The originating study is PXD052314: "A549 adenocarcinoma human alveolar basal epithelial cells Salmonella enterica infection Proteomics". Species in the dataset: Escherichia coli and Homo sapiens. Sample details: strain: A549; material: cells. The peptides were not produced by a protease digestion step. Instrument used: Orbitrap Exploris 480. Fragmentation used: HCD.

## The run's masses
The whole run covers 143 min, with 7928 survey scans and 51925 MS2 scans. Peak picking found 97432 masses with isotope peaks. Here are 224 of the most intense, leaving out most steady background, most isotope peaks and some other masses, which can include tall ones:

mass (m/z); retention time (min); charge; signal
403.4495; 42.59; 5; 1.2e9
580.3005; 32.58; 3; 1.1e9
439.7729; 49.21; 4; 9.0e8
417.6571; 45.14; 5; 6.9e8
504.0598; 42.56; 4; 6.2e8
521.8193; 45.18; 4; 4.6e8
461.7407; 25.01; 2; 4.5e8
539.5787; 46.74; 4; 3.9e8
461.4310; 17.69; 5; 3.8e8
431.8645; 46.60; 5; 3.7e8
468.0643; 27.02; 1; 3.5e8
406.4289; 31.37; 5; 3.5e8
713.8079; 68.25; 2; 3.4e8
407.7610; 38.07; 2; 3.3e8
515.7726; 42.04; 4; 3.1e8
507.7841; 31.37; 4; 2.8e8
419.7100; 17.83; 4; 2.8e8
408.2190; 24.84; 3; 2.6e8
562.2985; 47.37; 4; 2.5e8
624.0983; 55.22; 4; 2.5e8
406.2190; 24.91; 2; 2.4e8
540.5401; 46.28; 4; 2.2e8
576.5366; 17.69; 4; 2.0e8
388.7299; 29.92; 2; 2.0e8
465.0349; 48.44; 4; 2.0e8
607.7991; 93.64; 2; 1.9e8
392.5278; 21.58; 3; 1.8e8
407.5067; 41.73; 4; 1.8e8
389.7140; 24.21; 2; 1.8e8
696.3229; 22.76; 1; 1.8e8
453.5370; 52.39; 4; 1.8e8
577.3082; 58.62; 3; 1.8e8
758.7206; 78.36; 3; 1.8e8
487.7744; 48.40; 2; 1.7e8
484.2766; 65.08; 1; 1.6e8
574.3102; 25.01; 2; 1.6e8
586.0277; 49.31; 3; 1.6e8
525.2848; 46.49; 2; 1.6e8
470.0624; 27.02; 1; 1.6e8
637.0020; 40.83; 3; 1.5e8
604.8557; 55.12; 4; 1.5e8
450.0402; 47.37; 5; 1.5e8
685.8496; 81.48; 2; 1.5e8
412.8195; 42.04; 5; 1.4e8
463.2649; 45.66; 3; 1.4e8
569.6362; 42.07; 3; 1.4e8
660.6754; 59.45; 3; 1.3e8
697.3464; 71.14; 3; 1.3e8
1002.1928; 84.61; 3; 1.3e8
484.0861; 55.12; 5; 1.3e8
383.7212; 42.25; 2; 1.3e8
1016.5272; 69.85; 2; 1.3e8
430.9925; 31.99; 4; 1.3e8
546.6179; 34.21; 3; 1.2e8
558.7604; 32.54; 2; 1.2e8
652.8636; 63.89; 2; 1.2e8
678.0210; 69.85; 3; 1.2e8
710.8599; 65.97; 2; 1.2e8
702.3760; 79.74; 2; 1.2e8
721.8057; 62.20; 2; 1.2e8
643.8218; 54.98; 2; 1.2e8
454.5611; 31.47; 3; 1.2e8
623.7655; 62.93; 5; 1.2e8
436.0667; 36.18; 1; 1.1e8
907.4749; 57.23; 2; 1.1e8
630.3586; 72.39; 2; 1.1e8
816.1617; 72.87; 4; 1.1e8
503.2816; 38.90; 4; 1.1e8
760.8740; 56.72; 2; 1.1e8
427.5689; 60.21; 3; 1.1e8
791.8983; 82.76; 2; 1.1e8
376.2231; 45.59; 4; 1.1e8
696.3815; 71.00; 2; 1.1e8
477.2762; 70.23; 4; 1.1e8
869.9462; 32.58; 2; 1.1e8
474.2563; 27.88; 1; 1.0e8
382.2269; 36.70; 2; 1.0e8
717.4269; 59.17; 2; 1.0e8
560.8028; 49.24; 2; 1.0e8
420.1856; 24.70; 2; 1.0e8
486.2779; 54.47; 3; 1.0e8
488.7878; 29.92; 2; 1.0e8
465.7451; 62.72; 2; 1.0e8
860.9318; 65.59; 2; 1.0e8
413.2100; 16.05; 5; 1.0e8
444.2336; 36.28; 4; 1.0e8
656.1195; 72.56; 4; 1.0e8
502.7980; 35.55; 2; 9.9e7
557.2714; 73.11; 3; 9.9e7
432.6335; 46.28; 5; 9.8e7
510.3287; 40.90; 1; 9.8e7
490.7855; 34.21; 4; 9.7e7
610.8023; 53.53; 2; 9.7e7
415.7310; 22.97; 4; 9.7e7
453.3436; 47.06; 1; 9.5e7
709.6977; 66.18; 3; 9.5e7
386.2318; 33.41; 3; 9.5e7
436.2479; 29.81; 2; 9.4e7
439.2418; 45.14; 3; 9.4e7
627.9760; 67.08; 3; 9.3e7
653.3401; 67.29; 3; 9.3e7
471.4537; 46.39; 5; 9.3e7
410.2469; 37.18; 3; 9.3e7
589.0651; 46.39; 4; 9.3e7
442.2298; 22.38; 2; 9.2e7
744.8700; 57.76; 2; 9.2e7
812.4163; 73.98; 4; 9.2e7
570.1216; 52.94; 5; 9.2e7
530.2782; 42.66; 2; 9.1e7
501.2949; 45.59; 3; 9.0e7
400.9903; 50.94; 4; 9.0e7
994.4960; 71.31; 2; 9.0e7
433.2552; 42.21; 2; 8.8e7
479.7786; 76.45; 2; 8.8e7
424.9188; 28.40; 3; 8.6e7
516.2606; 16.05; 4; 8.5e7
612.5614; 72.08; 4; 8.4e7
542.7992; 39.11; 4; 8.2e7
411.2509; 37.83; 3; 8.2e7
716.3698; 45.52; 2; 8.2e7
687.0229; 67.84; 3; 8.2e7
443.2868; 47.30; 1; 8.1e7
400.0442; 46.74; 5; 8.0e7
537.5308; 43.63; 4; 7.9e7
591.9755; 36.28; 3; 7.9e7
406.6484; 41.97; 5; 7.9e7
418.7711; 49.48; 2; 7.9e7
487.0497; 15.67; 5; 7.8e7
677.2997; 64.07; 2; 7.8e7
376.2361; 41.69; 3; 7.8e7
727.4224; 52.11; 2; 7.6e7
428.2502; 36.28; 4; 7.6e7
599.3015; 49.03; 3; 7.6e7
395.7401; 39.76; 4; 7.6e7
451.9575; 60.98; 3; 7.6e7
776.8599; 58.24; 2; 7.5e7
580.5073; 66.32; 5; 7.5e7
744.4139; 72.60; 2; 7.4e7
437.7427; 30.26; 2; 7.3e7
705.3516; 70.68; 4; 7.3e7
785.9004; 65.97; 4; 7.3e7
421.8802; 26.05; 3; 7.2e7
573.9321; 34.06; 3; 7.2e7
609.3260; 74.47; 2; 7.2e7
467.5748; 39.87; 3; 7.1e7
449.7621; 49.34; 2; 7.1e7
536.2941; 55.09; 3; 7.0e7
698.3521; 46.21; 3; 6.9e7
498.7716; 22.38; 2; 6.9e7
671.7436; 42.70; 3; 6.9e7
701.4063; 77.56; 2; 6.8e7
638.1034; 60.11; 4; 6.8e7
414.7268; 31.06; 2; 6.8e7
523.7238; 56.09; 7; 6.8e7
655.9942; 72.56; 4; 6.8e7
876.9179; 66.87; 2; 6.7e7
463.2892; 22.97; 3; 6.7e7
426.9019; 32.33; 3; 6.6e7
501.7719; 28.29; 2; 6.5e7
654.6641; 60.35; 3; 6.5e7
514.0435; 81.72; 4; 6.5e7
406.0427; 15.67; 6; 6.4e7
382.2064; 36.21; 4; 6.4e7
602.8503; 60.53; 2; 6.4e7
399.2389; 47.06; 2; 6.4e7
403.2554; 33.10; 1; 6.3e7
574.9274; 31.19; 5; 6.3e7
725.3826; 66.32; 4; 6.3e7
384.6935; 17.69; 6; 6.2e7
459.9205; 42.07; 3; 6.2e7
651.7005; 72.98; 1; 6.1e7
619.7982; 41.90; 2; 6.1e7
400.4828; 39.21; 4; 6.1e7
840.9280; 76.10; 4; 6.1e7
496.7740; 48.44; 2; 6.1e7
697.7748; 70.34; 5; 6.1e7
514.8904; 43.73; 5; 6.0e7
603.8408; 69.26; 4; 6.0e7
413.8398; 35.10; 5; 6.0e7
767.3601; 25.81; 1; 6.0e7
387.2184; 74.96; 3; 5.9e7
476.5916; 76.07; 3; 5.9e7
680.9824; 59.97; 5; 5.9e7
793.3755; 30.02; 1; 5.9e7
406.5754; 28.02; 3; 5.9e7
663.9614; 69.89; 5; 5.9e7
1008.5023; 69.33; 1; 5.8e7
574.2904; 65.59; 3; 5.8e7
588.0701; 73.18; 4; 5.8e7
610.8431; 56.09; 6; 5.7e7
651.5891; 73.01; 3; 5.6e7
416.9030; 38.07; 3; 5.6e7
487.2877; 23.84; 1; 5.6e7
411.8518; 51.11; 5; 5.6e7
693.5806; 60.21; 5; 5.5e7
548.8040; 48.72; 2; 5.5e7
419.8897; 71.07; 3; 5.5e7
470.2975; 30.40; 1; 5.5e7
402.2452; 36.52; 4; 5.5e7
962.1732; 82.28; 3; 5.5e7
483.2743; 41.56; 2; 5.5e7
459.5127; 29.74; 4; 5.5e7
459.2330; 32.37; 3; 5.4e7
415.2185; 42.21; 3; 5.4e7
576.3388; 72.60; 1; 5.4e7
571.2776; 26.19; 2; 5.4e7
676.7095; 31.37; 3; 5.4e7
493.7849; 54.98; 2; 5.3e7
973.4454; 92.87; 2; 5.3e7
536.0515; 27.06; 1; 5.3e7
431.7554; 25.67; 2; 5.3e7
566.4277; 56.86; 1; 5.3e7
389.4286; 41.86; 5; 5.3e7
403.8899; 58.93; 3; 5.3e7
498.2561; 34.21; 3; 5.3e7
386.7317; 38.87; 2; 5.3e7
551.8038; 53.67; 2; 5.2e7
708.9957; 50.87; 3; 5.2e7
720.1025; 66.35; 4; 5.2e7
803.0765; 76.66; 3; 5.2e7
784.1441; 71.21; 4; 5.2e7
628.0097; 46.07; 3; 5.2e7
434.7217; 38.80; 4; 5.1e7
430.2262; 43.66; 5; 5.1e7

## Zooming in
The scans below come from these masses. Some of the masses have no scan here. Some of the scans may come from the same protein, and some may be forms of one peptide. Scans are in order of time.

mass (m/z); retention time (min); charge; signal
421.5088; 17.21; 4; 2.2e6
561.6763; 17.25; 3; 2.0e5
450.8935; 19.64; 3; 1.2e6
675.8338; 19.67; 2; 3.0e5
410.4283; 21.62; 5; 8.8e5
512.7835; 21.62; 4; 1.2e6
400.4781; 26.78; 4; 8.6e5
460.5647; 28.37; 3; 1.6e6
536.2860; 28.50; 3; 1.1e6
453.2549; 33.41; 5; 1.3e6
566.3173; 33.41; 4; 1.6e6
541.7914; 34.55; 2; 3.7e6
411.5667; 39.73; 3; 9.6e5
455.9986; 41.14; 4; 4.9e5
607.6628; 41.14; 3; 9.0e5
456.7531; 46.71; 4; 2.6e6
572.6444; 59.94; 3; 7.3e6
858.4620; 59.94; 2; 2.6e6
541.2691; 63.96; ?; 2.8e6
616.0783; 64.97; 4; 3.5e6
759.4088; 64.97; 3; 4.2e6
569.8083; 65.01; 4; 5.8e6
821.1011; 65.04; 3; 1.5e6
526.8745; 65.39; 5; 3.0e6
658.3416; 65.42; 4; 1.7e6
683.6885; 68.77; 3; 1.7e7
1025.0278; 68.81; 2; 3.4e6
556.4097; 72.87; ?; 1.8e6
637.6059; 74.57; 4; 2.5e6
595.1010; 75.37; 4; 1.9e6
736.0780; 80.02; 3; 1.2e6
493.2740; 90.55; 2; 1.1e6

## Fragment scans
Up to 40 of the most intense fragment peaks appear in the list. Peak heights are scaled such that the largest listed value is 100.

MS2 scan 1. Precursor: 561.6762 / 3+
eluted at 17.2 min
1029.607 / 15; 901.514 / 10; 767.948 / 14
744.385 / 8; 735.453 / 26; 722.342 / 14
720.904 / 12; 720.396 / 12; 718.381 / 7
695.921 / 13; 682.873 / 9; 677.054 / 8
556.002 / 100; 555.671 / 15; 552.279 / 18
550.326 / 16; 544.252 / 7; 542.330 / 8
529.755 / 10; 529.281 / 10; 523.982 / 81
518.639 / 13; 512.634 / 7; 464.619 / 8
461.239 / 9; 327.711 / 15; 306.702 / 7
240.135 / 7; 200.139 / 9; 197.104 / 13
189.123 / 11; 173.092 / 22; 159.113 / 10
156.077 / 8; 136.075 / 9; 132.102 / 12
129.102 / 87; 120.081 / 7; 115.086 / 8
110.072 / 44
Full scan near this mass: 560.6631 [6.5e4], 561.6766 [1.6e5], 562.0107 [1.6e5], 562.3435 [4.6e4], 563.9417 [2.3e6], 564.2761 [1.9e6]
Candidate: GRVGKRKLERVQSGL (0.90)
Fragment ions: 132.102 is y1+ | 189.123 is y2+ | 197.104 is b2-NH3+ | 327.711 is b6++ | 555.671 is p-H2O+++ | 556.002 is p-NH3+++ | 695.921 is b12-NH3++ | 735.453 is y13++ | 767.948 is b14-NH3++ | 901.514 is y8+ | 1029.607 is y9+

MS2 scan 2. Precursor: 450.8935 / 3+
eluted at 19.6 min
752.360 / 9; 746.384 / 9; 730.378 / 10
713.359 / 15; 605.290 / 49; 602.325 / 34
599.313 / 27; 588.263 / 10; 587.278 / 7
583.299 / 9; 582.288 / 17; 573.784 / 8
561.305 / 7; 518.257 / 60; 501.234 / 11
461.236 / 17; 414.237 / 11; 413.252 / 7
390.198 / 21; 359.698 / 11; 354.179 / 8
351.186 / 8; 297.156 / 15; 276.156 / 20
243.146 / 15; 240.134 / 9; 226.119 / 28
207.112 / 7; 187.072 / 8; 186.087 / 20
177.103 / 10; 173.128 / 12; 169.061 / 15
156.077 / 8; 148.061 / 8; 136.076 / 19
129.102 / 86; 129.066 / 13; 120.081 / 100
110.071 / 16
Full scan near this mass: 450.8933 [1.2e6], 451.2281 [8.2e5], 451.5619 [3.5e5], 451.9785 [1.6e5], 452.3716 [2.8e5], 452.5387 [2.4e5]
Candidate: GQKVGEFSGANKE (0.99)
Fragment ions: 120.081 is imm. F | 129.066 is int(GA) | 148.061 is y1+ | 169.061 is b2-NH3+ | 186.087 is b2+ | 187.072 is int(GE) | 243.146 is int(NK) | 276.156 is y2+ | 297.156 is b3-NH3+ | 390.198 is y3+ | 413.252 is b4+ | 414.237 is int(KVGE) | 461.236 is y4+ | 501.234 is y5-NH3+ | 518.257 is y5+ | 582.288 is b6-NH3+ | 583.299 is y11++ | 587.278 is y6-H2O+ | 588.263 is y6-NH3+ | 599.313 is b6+ | 605.290 is y6+ | 746.384 is b7+ | 752.360 is y7+

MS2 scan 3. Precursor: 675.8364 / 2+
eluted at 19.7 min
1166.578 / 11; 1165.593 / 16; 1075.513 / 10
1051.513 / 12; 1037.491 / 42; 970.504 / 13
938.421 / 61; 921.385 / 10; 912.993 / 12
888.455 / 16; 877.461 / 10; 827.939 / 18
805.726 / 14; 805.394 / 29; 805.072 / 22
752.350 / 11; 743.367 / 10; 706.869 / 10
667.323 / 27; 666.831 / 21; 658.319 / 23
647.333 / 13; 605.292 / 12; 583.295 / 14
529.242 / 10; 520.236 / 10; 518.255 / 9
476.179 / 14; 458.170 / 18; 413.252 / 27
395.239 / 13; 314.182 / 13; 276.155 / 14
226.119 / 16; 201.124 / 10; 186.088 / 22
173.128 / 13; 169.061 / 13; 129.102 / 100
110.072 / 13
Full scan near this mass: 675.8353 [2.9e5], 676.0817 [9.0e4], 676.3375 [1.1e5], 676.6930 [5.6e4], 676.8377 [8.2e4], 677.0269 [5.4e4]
The same neutral mass as scan 2, at another charge and at about the same time. Recurring here: that scan's b2+, b4+, y2+, y5+, y6+, y7+ and y11++.
Candidate: GQKVGEFSGANKE (0.99)
Fragment ions: 169.061 is b2-NH3+ | 186.088 is b2+ | 276.155 is y2+ | 314.182 is b3+ | 395.239 is b4-H2O+ | 413.252 is b4+ | 518.255 is y5+ | 583.295 is y11++ | 605.292 is y6+ | 647.333 is y12++ | 666.831 is p-H2O++ | 667.323 is p-NH3++ | 752.350 is y7+ | 921.385 is y9-NH3+ | 938.421 is y9+ | 1037.491 is y10+ | 1075.513 is b11+ | 1165.593 is y11+

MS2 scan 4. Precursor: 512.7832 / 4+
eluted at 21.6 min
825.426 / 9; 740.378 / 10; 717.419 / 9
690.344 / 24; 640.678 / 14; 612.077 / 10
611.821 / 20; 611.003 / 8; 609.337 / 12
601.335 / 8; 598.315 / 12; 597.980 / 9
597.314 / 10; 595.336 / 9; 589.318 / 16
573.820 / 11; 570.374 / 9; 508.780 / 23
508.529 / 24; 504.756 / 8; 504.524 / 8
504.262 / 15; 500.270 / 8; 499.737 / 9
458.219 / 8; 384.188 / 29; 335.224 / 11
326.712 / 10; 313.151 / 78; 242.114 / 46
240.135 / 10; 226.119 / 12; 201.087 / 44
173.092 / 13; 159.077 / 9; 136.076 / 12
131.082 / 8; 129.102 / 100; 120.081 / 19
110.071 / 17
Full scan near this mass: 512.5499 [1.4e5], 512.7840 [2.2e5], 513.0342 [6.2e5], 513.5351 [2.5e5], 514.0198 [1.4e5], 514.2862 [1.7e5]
Candidate: KKGQKVGEFSGANKEKLEA (0.99)
Fragment ions: 120.081 is imm. F | 129.102 is b2++ | 201.087 is y2-H2O+ | 326.712 is b6-NH3++ | 335.224 is b6++ | 500.270 is int(EKLE) | 508.529 is p-NH3++++ | 508.780 is p-NH3++++ iso1 | 570.374 is b5+ | 573.820 is b11++ | 589.318 is y5+ | 597.314 is y11++ | 597.980 is y17+++ | 598.315 is y17+++ iso1 | 609.337 is b12++ | 640.678 is y18+++ | 690.344 is y13++ | 717.419 is y6+

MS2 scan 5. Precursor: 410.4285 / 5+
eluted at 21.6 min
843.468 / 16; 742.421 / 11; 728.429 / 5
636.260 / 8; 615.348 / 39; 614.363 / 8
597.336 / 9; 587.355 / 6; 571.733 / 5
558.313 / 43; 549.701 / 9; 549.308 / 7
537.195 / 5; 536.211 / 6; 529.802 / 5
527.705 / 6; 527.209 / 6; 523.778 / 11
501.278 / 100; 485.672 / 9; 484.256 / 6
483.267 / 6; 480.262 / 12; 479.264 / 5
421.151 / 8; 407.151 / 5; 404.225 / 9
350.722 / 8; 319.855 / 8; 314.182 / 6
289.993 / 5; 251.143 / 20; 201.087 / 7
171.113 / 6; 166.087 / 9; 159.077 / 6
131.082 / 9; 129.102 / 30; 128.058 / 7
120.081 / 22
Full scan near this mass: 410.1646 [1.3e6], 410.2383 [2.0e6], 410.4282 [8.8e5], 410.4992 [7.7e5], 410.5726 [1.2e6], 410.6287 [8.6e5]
Candidate: KKGQKVGEFSGANKEKLEA (0.60) or none of these (0.40)
Fragment ions: 120.081 is imm. F | 129.102 is b2++ | 201.087 is y2-H2O+ | 480.262 is y9++ | 523.778 is y10++
Probably co-isolated: IGSKTQIPTQR, charge 3, m/z 410.24; its peaks: 171.113 is b2+ | 404.225 is y3+ | 501.278 is y4+ | 614.363 is y5+ | 615.348 is b6+ | 728.429 is b7+ | 742.421 is y6+ | 843.468 is y7+

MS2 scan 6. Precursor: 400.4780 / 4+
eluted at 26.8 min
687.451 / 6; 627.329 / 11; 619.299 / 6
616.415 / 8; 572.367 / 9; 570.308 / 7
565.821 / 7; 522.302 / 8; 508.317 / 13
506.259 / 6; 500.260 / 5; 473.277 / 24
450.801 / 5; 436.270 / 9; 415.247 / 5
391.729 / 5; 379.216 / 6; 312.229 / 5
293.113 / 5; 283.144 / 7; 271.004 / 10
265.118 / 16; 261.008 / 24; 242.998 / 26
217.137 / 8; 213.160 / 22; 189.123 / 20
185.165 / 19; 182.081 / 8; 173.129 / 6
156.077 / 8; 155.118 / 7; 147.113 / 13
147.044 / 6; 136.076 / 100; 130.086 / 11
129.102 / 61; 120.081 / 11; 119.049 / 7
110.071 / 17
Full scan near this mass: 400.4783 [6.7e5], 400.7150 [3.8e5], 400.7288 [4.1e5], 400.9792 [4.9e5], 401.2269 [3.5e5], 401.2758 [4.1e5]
Candidate: none found

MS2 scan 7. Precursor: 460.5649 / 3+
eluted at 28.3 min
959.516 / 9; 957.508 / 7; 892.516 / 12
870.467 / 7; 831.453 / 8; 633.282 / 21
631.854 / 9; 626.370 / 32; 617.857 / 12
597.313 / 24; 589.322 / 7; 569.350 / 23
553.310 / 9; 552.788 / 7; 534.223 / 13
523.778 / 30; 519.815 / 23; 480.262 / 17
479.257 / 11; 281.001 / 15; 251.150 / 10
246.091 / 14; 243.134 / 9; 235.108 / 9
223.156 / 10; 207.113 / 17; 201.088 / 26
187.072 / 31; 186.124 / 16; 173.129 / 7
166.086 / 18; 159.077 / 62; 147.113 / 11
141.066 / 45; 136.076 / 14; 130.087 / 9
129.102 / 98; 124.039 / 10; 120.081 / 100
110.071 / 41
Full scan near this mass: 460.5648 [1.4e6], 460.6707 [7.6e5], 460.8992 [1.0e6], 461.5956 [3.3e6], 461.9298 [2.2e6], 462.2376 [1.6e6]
Candidate: GEFSGANKEKLEA (0.90)
Fragment ions: 120.081 is imm. F | 159.077 is a2+ | 187.072 is b2+ | 201.088 is y2-H2O+ | 480.262 is y9++ | 523.778 is y10++ | 589.322 is y5+ | 597.313 is y11++ | 831.453 is y7+ | 959.516 is y9+

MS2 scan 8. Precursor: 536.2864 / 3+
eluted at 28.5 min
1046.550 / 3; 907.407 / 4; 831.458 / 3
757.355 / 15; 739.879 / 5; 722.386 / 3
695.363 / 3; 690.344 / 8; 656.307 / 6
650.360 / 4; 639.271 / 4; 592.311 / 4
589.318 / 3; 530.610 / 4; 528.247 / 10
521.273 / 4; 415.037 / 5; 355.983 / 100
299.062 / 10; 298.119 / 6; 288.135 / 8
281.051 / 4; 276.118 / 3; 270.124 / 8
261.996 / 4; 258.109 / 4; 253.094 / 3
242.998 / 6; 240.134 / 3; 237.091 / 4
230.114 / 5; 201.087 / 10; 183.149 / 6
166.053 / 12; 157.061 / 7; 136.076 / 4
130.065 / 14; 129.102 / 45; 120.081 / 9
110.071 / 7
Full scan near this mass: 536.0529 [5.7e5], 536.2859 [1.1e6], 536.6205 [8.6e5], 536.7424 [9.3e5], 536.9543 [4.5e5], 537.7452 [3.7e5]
Candidate: KVGEFSGANKEKLEA (0.90)
Fragment ions: 120.081 is imm. F | 201.087 is y2-H2O+ | 530.610 is p-NH3+++ | 589.318 is y5+ | 690.344 is y13++ | 739.879 is y14++ | 831.458 is y7+ | 1046.550 is y10+

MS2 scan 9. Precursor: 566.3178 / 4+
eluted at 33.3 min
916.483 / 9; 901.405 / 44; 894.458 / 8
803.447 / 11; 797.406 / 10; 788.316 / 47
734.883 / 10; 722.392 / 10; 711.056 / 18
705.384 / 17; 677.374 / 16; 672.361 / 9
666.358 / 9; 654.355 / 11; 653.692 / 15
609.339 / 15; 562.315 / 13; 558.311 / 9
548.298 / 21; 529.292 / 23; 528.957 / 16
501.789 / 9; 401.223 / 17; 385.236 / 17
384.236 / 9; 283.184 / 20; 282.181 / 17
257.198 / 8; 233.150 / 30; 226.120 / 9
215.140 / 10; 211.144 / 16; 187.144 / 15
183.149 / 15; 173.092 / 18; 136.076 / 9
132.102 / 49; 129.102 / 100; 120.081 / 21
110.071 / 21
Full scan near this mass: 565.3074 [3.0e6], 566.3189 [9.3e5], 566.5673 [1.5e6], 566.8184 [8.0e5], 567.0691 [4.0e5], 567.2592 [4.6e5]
Compared with scan 4, this peptide measures about 214.14 Da heavier. Recurring here: that scan's b2++ and b12++. Shifted by that mass, divided by the ion's charge: scan 4's y5+ to 803.447 (y7+ here), y13++ to 797.406 (y15++ here).
Candidate: KKGQKVGEFSGANKEKLEATI (0.90)
Fragment ions: 120.081 is imm. F | 129.102 is b2++ | 132.102 is y1+ | 173.092 is int(AT) | 215.140 is y2-H2O+ | 233.150 is y2+ | 257.198 is b2+ | 501.789 is b9++ | 609.339 is b12++ | 653.692 is b18+++ | 666.358 is b13++ | 677.374 is b19+++ | 711.056 is b20+++ | 797.406 is y15++ | 803.447 is y7+

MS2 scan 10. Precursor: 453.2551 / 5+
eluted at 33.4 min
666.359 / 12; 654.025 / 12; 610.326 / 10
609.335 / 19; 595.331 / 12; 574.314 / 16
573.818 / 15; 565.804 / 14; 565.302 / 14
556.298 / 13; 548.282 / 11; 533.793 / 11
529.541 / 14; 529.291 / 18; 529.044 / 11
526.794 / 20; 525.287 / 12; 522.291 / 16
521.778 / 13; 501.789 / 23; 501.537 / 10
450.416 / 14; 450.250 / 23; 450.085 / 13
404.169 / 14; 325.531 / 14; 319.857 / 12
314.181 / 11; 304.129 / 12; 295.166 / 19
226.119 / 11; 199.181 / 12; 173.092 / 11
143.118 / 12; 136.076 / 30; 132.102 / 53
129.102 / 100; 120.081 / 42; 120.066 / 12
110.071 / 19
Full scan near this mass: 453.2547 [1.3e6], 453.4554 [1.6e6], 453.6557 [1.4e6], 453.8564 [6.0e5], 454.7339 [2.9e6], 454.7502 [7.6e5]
Same neutral mass as scan 9, in a different charge state and at about the same time. The peaks in common include scan 9's b2++, b9++, b12++, b13++ and y1+.
Candidate: KKGQKVGEFSGANKEKLEATI (0.90)
Fragment ions: 120.081 is imm. F | 129.102 is b2++ | 132.102 is y1+ | 314.181 is int(KGQ) | 501.789 is b9++ | 565.302 is b11-NH3++ | 565.804 is b11-NH3++ iso1 | 573.818 is b11++ | 574.314 is b11++ iso1 | 609.335 is b12++ | 666.359 is b13++

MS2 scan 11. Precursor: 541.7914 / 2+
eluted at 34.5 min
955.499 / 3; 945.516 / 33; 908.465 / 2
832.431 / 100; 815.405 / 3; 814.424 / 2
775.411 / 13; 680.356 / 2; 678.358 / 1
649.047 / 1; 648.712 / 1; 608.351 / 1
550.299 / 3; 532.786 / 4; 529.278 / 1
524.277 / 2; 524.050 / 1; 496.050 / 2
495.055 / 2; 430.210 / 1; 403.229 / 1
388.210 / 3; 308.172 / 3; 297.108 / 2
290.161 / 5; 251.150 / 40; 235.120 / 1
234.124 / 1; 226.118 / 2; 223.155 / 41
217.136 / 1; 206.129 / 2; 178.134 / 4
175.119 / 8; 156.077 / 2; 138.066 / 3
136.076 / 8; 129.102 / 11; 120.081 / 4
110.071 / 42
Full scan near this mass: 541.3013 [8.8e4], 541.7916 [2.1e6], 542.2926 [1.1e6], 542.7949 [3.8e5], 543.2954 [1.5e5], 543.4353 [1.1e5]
Candidate: HLGPQFVER (0.99)
Fragment ions: 110.071 is imm. H | 120.081 is imm. F | 175.119 is y1+ | 223.155 is a2+ | 226.118 is int(PQ) | 251.150 is b2+ | 290.161 is b3-H2O+ | 308.172 is b3+ | 388.210 is y6++ | 403.229 is y3+ | 430.210 is int(GPQF) | 532.786 is p-H2O++ | 550.299 is y4+ | 678.358 is y5+ | 680.356 is b6+ | 775.411 is y6+ | 814.424 is y7-H2O+ | 815.405 is y7-NH3+ | 832.431 is y7+ | 908.465 is b8+ | 945.516 is y8+

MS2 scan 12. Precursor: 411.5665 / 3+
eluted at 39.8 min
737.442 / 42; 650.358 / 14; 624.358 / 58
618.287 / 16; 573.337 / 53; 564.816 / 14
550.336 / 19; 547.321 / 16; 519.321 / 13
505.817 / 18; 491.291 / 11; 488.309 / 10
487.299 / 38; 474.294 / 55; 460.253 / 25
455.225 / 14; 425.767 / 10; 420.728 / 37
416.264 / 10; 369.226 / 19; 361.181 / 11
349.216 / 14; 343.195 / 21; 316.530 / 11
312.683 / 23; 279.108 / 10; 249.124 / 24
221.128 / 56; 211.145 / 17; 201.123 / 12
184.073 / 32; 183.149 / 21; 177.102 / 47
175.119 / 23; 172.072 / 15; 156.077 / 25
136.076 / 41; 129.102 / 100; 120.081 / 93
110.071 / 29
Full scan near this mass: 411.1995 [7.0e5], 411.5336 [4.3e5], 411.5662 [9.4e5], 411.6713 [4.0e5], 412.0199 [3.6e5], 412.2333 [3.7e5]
Candidate: NGNPLLHAQLR (0.99)
Fragment ions: 110.071 is imm. H | 172.072 is b2+ | 175.119 is y1+ | 312.683 is y5++ | 316.530 is y8+++ | 369.226 is y6++ | 416.264 is y3+ | 425.767 is y7++ | 474.294 is y8++ | 487.299 is y4+ | 624.358 is y5+ | 737.442 is y6+

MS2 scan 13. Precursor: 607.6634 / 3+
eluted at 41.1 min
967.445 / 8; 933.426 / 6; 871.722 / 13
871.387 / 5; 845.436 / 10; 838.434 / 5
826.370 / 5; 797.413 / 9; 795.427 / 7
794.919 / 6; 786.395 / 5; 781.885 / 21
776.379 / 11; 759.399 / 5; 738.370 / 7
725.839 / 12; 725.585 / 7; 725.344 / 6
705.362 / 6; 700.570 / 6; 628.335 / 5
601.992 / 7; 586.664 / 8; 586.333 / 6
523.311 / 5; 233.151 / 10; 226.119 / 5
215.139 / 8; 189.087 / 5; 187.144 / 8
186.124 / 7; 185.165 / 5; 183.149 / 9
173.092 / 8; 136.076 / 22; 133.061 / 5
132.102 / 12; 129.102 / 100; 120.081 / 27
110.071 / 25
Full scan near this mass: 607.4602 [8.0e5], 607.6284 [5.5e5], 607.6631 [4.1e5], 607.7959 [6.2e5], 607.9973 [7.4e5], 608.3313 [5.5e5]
Relative to scan 9, the neutral mass is about 441.27 Da lighter. Recurring here: scan 9's y1+, y2+ and y15++.
Candidate: KVGEFSGANKEKLEATI (0.90)
Fragment ions: 120.081 is imm. F | 132.102 is y1+ | 215.139 is y2-H2O+ | 233.151 is y2+ | 601.992 is p-NH3+++ | 705.362 is b7+ | 759.399 is b14++ | 776.379 is b8+ | 786.395 is b15-NH3++ | 794.919 is b15++ | 795.427 is b15++ iso1 | 797.413 is y15++ | 838.434 is y16-NH3++ | 845.436 is b16++

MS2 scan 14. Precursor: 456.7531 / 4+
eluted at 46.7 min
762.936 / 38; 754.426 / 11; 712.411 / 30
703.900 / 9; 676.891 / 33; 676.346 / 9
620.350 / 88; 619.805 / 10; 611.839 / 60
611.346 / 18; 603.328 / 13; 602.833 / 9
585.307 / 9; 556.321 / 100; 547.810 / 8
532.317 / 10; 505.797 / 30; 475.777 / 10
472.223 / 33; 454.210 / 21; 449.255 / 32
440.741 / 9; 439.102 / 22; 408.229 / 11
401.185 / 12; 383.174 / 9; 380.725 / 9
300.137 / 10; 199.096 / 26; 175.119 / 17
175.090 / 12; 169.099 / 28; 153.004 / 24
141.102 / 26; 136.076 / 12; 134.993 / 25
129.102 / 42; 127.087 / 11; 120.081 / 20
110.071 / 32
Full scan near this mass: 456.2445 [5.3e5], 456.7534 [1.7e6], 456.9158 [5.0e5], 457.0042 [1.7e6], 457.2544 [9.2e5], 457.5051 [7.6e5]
Candidate: PAMTALQTLHLRSTQR (0.99)
Fragment ions: 110.071 is imm. H | 141.102 is a2+ | 169.099 is b2+ | 175.119 is y1+ | 300.137 is b3+ | 380.725 is y6++ | 383.174 is b4-H2O+ | 401.185 is b4+ | 440.741 is y7-NH3++ | 449.255 is y7++ | 454.210 is b5-H2O+ | 472.223 is b5+ | 505.797 is y8++ | 547.810 is y9-NH3++ | 556.321 is y9++ | 585.307 is b6+ | 611.346 is y10-H2O++ | 611.839 is y10-NH3++ | 620.350 is y10++ | 676.891 is y11++ | 703.900 is y12-NH3++ | 712.411 is y12++ | 754.426 is y13-NH3++ | 762.936 is y13++

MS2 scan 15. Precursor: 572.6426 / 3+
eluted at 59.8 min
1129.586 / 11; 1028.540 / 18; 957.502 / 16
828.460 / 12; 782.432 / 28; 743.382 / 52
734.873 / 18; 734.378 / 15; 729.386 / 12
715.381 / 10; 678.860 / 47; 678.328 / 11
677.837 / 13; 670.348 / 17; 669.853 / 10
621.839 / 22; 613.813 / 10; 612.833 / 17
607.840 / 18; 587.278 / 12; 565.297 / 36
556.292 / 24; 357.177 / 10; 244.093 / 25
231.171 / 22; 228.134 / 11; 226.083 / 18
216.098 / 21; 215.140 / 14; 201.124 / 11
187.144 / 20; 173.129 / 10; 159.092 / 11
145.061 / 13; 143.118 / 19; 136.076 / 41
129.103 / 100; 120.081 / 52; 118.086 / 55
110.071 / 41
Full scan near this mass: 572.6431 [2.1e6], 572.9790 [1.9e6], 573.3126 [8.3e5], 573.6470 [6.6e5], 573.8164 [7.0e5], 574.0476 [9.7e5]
Candidate: SGANKEKLEATINELV (0.99)
Fragment ions: 118.086 is y1+ | 145.061 is b2+ | 187.144 is int(TI-CO) | 215.140 is int(TI) | 216.098 is b3+ | 226.083 is int(NE-H2O) | 228.134 is int(IN) | 231.171 is y2+ | 244.093 is int(NE) | 357.177 is int(INE) | 556.292 is b11-H2O++ | 565.297 is b11++ | 587.278 is b6+ | 612.833 is b12-H2O++ | 621.839 is b12++ | 669.853 is b13-H2O++ | 670.348 is b13-NH3++ | 678.860 is b13++ | 715.381 is b7+ | 734.378 is b14-H2O++ | 734.873 is b14-NH3++ | 743.382 is b14++ | 828.460 is b8+ | 957.502 is b9+ | 1028.540 is b10+ | 1129.586 is b11+

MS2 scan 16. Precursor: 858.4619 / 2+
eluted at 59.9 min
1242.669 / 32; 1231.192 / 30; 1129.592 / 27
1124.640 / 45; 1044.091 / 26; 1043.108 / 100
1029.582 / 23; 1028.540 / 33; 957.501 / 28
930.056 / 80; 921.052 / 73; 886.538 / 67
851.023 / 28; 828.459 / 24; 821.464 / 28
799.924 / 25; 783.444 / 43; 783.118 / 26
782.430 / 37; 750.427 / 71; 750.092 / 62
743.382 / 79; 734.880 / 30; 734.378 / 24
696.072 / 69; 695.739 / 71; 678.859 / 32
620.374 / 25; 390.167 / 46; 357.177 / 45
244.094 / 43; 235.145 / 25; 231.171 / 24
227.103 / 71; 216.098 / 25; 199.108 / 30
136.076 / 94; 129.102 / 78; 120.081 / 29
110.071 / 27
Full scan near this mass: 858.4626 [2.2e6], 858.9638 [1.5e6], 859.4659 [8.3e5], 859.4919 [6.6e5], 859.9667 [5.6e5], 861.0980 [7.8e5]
Same neutral mass as scan 15, at another charge and at about the same time. Recurring here: that scan's b3+, b8+, b9+, b10+, b11+, b13++, b14++ and y2+.
Candidate: SGANKEKLEATINELV (0.99)
Fragment ions: 216.098 is b3+ | 231.171 is y2+ | 357.177 is int(INE) | 678.859 is b13++ | 734.378 is b14-H2O++ | 734.880 is b14-H2O++ iso1 | 743.382 is b14++ | 799.924 is b15++ | 828.459 is b8+ | 957.501 is b9+ | 1028.540 is b10+ | 1129.592 is b11+ | 1242.669 is b12+

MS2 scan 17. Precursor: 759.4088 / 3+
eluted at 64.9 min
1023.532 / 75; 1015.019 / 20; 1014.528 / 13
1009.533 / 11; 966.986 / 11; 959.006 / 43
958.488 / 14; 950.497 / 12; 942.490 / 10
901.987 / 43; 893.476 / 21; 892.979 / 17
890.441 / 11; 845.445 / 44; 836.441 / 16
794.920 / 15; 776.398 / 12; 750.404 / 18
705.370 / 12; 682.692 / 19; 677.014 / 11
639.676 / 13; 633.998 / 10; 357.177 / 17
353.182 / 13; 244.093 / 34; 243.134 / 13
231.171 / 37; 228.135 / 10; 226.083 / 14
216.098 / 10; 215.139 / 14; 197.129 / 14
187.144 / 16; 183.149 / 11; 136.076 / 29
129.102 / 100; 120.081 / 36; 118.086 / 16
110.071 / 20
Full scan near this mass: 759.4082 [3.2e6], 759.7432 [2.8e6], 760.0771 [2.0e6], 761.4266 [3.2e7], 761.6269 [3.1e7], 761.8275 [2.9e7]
Compared with scan 13, the neutral mass is about 455.24 Da heavier. Shared peaks include scan 13's b8+, b15++ and b16++.
Candidate: KVGEFSGANKEKLEATINELV (0.90)
Fragment ions: 118.086 is y1+ | 120.081 is imm. F | 187.144 is int(TI-CO) | 197.129 is int(TI-H2O) | 215.139 is int(TI) | 216.098 is int(SGA) | 226.083 is int(NE-H2O) | 228.135 is int(IN) | 231.171 is y2+ | 243.134 is int(LE) | 244.093 is int(NE) | 353.182 is b7++ | 357.177 is int(INE) | 750.404 is b14-H2O++ | 776.398 is b8+ | 794.920 is b15++ | 836.441 is b16-H2O++ | 845.445 is b16++ | 890.441 is b9+ | 892.979 is b17-H2O++ | 893.476 is b17-NH3++ | 901.987 is b17++ | 950.497 is b18-NH3++ | 959.006 is b18++ | 1014.528 is b19-H2O++ | 1015.019 is b19-NH3++ | 1023.532 is b19++

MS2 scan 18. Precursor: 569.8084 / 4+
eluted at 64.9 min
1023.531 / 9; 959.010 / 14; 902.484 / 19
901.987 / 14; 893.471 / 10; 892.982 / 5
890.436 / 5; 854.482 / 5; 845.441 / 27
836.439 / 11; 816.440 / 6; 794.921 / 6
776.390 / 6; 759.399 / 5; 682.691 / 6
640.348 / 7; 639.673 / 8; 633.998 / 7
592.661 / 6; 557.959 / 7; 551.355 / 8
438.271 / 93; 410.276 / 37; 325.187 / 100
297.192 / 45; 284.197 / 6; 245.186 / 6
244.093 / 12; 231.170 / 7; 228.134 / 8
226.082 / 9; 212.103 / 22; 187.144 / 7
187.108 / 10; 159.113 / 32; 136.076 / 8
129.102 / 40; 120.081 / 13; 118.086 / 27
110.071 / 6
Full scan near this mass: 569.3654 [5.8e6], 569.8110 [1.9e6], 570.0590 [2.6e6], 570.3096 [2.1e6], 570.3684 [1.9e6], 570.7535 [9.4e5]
Same neutral mass as scan 17, at another charge and at about the same time. Shared peaks include scan 17's b9+, b15++, b16++, b17++, b18++, b19++, y1+ and y2+.
Candidate: KVGEFSGANKEKLEATINELV (0.90)
Fragment ions: 118.086 is y1+ | 120.081 is imm. F | 231.170 is y2+ | 639.673 is b18+++ | 682.691 is b19+++ | 759.399 is b14++ | 776.390 is b8+ | 794.921 is b15++ | 836.439 is b16-H2O++ | 845.441 is b16++ | 890.436 is b9+ | 892.982 is b17-H2O++ | 893.471 is b17-NH3++ | 901.987 is b17++ | 902.484 is b17++ iso1 | 959.010 is b18++ | 1023.531 is b19++

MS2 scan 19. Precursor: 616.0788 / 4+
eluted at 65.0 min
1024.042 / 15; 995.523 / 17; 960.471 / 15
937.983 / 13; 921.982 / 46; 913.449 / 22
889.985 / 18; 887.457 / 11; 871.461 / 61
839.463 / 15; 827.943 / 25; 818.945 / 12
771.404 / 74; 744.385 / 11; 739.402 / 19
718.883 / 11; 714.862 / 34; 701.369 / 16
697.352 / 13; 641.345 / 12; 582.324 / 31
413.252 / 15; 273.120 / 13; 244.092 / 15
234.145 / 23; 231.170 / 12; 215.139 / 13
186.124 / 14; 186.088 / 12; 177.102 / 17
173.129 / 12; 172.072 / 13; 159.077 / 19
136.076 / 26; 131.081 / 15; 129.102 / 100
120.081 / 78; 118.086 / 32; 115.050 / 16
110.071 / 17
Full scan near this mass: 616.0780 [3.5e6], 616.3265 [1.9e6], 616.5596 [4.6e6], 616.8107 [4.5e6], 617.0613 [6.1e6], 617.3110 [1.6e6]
Relative to scan 17, the neutral mass is about 185.08 Da heavier. Shared peaks include that scan's y1+ and y2+. Shifted by that mass, divided by the ion's charge: that scan's b15++ to 887.457 (b17++ here), b16++ to 937.983 (b18++ here).
Candidate: GQKVGEFSGANKEKLEATINELV (0.90)
Fragment ions: 118.086 is y1+ | 120.081 is imm. F | 186.088 is b2+ | 231.170 is y2+ | 413.252 is b4+ | 701.369 is b20+++ | 744.385 is b21+++ | 887.457 is b17++ | 937.983 is b18++

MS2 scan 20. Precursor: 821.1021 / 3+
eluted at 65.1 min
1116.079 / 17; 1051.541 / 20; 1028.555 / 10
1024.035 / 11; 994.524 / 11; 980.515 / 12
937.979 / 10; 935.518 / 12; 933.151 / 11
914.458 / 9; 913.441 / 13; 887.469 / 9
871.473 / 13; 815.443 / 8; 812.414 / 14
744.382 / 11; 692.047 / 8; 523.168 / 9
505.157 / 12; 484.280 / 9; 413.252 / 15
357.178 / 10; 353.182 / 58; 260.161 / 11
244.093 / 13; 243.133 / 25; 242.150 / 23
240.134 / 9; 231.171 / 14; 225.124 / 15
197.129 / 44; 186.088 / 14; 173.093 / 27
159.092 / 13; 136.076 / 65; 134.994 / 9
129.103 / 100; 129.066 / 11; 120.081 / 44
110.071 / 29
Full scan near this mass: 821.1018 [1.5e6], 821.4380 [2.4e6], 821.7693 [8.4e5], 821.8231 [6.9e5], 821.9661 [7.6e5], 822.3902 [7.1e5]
Same neutral mass as scan 19, in a different charge state and at about the same time. Shared peaks include that scan's b2+, b4+, b17++, b18++ and y2+.
Candidate: GQKVGEFSGANKEKLEATINELV (0.90)
Fragment ions: 120.081 is imm. F | 186.088 is b2+ | 231.171 is y2+ | 357.178 is int(INE) | 413.252 is b4+ | 815.443 is p-NH3+++ | 887.469 is b17++ | 937.979 is b18++ | 994.524 is b19++ | 1051.541 is b20++ | 1116.079 is b21++

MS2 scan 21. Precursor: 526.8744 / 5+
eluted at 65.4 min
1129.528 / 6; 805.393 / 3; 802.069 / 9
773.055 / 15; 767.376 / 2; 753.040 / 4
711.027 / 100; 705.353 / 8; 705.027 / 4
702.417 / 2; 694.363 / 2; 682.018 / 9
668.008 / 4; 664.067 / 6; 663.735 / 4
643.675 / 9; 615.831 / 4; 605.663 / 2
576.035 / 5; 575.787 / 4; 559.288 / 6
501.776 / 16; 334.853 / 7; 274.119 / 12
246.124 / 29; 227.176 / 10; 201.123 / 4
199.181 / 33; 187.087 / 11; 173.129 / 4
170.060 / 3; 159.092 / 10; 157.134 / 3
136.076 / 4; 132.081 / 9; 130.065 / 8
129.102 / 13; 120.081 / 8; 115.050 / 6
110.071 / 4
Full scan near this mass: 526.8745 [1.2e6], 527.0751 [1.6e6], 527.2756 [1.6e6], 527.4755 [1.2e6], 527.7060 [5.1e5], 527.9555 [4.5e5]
Candidate: LLSWSDNWREILDSKRGAAQRE (0.90)
Fragment ions: 159.092 is imm. W | 173.129 is int(LS-CO) | 199.181 is a2+ | 201.123 is int(LS) | 227.176 is b2+ | 246.124 is int(SW-CO) | 274.119 is int(SW) | 334.853 is y9+++ | 501.776 is y9++ | 559.288 is y10++ | 605.663 is y15+++ | 615.831 is y11++ | 643.675 is y16+++ | 682.018 is y17+++ | 711.027 is y18+++ | 773.055 is y19+++ | 802.069 is y20+++

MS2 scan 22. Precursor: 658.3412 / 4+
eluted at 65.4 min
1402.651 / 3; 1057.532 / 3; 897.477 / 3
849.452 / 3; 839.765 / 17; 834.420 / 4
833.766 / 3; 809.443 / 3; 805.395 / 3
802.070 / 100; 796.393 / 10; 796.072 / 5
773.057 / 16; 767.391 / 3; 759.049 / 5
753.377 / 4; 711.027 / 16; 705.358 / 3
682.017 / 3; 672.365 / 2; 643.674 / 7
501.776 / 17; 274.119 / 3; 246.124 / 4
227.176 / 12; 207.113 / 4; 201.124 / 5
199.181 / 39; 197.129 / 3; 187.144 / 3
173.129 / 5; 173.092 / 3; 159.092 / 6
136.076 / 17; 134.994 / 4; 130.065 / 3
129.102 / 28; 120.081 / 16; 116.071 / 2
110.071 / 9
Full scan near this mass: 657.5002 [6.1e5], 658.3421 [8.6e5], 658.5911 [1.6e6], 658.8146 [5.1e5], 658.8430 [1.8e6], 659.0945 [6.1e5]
The same neutral mass as scan 21, in a different charge state and at about the same time. The peaks in common include that scan's b2+, y9++, y16+++, y17+++, y18+++, y19+++ and y20+++.
Candidate: LLSWSDNWREILDSKRGAAQRE (0.90)
Fragment ions: 159.092 is imm. W | 173.129 is int(LS-CO) | 199.181 is a2+ | 201.124 is int(LS) | 227.176 is b2+ | 246.124 is int(SW-CO) | 274.119 is int(SW) | 501.776 is y9++ | 643.674 is y16+++ | 682.017 is y17+++ | 711.027 is y18+++ | 773.057 is y19+++ | 802.070 is y20+++ | 839.765 is y21+++ | 1057.532 is y18-NH3++

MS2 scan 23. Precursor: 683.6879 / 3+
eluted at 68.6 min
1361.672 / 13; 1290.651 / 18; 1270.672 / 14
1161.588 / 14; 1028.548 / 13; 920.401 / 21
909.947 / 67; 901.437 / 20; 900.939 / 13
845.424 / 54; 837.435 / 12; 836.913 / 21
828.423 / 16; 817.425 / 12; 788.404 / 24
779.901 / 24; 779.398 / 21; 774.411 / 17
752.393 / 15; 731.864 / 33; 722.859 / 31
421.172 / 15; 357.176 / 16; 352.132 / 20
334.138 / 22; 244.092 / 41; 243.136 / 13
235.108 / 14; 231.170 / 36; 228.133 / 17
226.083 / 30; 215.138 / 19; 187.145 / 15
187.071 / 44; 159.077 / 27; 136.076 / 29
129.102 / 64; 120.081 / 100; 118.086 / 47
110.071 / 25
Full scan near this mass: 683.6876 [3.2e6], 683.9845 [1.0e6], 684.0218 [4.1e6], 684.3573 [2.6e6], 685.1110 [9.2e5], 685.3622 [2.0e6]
Relative to scan 18, this peptide measures about 227.16 Da lighter. Recurring here: that scan's y1+ and y2+. Moved by the same mass, divided by the ion's charge: that scan's b16++ to 731.864 (b14++ here), b17++ to 788.404 (b15++ here), b18++ to 845.424 (b16++ here), b19++ to 909.947 (b17++ here).
Candidate: GEFSGANKEKLEATINELV (0.99)
Fragment ions: 118.086 is y1+ | 120.081 is imm. F | 159.077 is a2+ | 187.071 is b2+ | 187.145 is int(TI-CO) | 215.138 is int(TI) | 226.083 is int(NE-H2O) | 228.133 is int(IN) | 231.170 is y2+ | 235.108 is int(FS) | 243.136 is int(LE) | 244.092 is int(NE) | 334.138 is b3+ | 357.176 is int(INE) | 421.172 is b4+ | 722.859 is b14-H2O++ | 731.864 is b14++ | 779.398 is b15-H2O++ | 779.901 is b15-H2O++ iso1 | 788.404 is b15++ | 836.913 is b16-NH3++ | 845.424 is b16++ | 900.939 is b17-H2O++ | 901.437 is b17-NH3++ | 909.947 is b17++ | 1161.588 is b11+ | 1361.672 is b13+

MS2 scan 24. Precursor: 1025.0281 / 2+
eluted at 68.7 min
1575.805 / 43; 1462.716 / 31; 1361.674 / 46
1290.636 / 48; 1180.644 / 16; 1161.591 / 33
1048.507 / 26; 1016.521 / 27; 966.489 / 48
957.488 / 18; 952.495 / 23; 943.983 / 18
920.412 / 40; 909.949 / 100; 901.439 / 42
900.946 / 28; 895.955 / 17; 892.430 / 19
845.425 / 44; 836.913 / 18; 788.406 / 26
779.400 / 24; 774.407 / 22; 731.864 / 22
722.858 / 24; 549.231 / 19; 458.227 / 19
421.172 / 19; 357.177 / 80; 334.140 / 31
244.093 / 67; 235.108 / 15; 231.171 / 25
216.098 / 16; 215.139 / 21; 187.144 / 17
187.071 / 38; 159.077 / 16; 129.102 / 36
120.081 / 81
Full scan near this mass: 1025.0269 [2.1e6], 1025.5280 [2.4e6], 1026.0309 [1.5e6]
The same neutral mass as scan 23, at another charge and at about the same time. Recurring here: scan 23's b4+, b11+, b13+, b14++, b15++, b16++, b17++ and y2+.
Candidate: GEFSGANKEKLEATINELV (0.99)
Fragment ions: 120.081 is imm. F | 159.077 is a2+ | 187.071 is b2+ | 187.144 is int(TI-CO) | 215.139 is int(TI) | 216.098 is int(SGA) | 231.171 is y2+ | 235.108 is int(FS) | 244.093 is int(NE) | 334.140 is b3+ | 357.177 is int(INE) | 421.172 is b4+ | 458.227 is int(TINE) | 549.231 is b6+ | 722.858 is b14-H2O++ | 731.864 is b14++ | 779.400 is b15-H2O++ | 788.406 is b15++ | 836.913 is b16-NH3++ | 845.425 is b16++ | 900.946 is b17-H2O++ | 901.439 is b17-NH3++ | 909.949 is b17++ | 920.412 is b9+ | 957.488 is b18-H2O++ | 966.489 is b18++ | 1016.521 is p-NH3++ | 1048.507 is b10+ | 1161.591 is b11+ | 1290.636 is b12+ | 1361.674 is b13+ | 1462.716 is b14+ | 1575.805 is b15+

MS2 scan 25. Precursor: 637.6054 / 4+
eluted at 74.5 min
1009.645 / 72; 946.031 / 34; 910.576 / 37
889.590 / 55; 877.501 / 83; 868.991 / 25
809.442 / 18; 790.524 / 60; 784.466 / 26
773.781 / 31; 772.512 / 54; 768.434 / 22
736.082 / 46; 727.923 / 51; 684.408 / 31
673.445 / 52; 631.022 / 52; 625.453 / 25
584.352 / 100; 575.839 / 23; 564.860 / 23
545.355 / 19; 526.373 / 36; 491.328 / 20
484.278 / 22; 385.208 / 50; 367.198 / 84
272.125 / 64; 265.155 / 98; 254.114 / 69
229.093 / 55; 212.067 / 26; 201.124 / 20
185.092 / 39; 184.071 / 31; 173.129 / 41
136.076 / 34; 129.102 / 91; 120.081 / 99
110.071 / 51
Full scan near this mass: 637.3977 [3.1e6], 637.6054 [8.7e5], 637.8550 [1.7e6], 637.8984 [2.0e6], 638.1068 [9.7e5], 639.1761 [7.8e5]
Candidate: NNLTTLHGELSSLPSLRAIVARAN (0.90)
Fragment ions: 110.071 is imm. H | 212.067 is b2-NH3+ | 229.093 is b2+ | 385.208 is int(SSLP) | 575.839 is y11-NH3++ | 584.352 is y11++ | 631.022 is y18+++ | 684.408 is y13++ | 727.923 is y14++ | 736.082 is y21+++ | 773.781 is y22+++ | 784.466 is y15++ | 868.991 is y17-NH3++ | 877.501 is y17++ | 946.031 is y18++

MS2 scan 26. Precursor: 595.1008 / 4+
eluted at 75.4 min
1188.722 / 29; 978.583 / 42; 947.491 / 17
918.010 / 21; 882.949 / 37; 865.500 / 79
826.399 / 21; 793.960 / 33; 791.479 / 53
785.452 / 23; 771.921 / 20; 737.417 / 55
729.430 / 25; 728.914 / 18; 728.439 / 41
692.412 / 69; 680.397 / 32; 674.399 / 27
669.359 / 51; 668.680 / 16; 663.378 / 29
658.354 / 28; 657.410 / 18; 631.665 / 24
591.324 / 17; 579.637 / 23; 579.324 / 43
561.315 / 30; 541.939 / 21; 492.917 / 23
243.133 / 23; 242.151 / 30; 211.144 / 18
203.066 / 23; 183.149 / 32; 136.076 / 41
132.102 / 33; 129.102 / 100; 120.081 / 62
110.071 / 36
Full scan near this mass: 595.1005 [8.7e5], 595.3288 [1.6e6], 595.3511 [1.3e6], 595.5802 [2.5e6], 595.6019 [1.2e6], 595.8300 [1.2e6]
Candidate: VHLQTLVLNGNPLLHAQLRQL (0.98)
Fragment ions: 110.071 is imm. H | 132.102 is y1+ | 183.149 is int(PL-CO) | 211.144 is int(PL) | 242.151 is y2-H2O+ | 243.133 is y2-NH3+ | 561.315 is b5-H2O+ | 579.324 is b5+ | 657.410 is y5+ | 674.399 is b6-H2O+ | 680.397 is y12++ | 692.412 is b6+ | 728.439 is y6+ | 737.417 is y13++ | 785.452 is y14-NH3++ | 791.479 is b7+ | 793.960 is y14++ | 865.500 is y7+ | 978.583 is y8+ | 1188.722 is y10+

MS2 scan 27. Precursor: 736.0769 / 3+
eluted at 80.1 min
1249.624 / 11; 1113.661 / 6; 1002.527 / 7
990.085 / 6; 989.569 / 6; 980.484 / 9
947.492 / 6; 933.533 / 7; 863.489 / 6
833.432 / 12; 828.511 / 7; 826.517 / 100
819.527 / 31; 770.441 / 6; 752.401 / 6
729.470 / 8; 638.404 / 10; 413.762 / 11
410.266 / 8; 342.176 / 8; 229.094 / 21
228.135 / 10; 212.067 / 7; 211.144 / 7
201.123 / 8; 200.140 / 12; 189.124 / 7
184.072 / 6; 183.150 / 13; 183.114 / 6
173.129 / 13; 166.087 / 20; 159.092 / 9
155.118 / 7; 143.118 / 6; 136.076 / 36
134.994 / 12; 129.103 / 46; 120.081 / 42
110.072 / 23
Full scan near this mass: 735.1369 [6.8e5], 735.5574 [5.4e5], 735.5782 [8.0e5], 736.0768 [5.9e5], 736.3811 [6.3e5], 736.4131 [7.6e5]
Candidate: NNLTTLHGELSSLPSLRAIVA (0.90)
Fragment ions: 110.072 is imm. H | 189.124 is y2+ | 212.067 is b2-NH3+ | 229.094 is b2+ | 342.176 is b3+ | 413.762 is y8++ | 638.404 is int(PSLRAI) | 729.470 is y7+ | 826.517 is y8+ | 833.432 is b8-H2O+ | 980.484 is b9+ | 989.569 is y19++ | 1113.661 is y11+ | 1249.624 is b12-H2O+

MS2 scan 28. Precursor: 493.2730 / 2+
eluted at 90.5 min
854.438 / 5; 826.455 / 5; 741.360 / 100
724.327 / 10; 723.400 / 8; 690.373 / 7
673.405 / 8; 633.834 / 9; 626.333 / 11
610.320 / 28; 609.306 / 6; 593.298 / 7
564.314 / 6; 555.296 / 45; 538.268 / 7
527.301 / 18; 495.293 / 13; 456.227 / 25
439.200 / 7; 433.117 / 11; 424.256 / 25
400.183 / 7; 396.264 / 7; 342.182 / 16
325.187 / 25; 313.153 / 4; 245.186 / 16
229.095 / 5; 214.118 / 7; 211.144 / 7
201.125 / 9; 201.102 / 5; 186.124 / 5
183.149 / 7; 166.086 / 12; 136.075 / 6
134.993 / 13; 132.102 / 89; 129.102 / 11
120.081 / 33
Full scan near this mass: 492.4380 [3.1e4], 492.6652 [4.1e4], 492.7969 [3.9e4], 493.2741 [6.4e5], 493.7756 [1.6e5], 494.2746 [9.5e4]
Candidate: MPLNVADLI (0.90)
Fragment ions: 132.102 is y1+ | 183.149 is int(PL-CO) | 186.124 is int(NV-CO) | 211.144 is int(PL) | 214.118 is int(NV) | 245.186 is y2+ | 325.187 is int(PLN) | 342.182 is b3+ | 400.183 is int(NVAD) | 424.256 is int(PLNV) | 439.200 is b4-NH3+ | 456.227 is b4+ | 495.293 is int(PLNVA) | 527.301 is a5+ | 538.268 is b5-NH3+ | 555.296 is b5+ | 609.306 is b6-NH3+ | 610.320 is int(PLNVAD) | 626.333 is b6+ | 724.327 is b7-NH3+ | 741.360 is b7+ | 826.455 is a8+ | 854.438 is b8+

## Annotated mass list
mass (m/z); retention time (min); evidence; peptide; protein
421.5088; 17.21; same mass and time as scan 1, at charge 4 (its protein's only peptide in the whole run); GRVGKRKLERVQSGL; FADD (rests on one peptide)
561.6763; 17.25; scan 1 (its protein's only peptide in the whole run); GRVGKRKLERVQSGL; FADD (rests on one peptide)
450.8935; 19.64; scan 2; GQKVGEFSGANKE; TXN
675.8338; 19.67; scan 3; GQKVGEFSGANKE; TXN
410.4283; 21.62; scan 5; KKGQKVGEFSGANKEKLEA (uncertain); TXN, if the peptide is right
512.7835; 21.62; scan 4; KKGQKVGEFSGANKEKLEA; TXN
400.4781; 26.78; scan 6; not assigned; -
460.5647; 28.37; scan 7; GEFSGANKEKLEA; TXN
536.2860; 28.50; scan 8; KVGEFSGANKEKLEA; TXN
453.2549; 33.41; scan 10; KKGQKVGEFSGANKEKLEATI; TXN
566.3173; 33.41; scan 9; KKGQKVGEFSGANKEKLEATI; TXN
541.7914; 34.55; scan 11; HLGPQFVER; NT5C
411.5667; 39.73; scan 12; NGNPLLHAQLR; FLII
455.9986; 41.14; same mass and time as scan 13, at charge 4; KVGEFSGANKEKLEATI; TXN
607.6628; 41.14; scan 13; KVGEFSGANKEKLEATI; TXN
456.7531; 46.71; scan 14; PAMTALQTLHLRSTQR; FLII
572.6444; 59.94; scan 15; SGANKEKLEATINELV; TXN
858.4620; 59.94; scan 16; SGANKEKLEATINELV; TXN
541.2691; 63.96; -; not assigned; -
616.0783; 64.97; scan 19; GQKVGEFSGANKEKLEATINELV; TXN
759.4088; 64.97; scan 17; KVGEFSGANKEKLEATINELV; TXN
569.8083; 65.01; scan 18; KVGEFSGANKEKLEATINELV; TXN
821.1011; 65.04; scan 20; GQKVGEFSGANKEKLEATINELV; TXN
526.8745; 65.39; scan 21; LLSWSDNWREILDSKRGAAQRE; NT5C
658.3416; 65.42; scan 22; LLSWSDNWREILDSKRGAAQRE; NT5C
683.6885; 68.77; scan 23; GEFSGANKEKLEATINELV; TXN
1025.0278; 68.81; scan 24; GEFSGANKEKLEATINELV; TXN
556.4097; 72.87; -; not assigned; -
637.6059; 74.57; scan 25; NNLTTLHGELSSLPSLRAIVARAN; FLII
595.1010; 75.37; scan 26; VHLQTLVLNGNPLLHAQLRQL; FLII
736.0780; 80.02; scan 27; NNLTTLHGELSSLPSLRAIVA; FLII
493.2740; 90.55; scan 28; MPLNVADLI; -

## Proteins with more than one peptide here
- Scans 2, 3, 4, 7, 8, 9, 10, 13, 15, 16, 17, 18, 19, 20, 23 and 24: 10 peptides of Thioredoxin (TXN, P10599). These scans cover residues 81-105 of its 105 residues. Scan 5 may belong here too.
- Scans 11, 21 and 22: 2 peptides of 5'(3')-deoxyribonucleotidase, cytosolic type (NT5C, Q8TCD5). These scans cover residues 119-127 and 180-201 of its 201 residues.
- Scans 12, 14, 25, 26 and 27: 5 peptides of Protein flightless-1 homolog (FLII, Q13045). These scans cover residues 66-89 and 174-210 of its 1269 residues.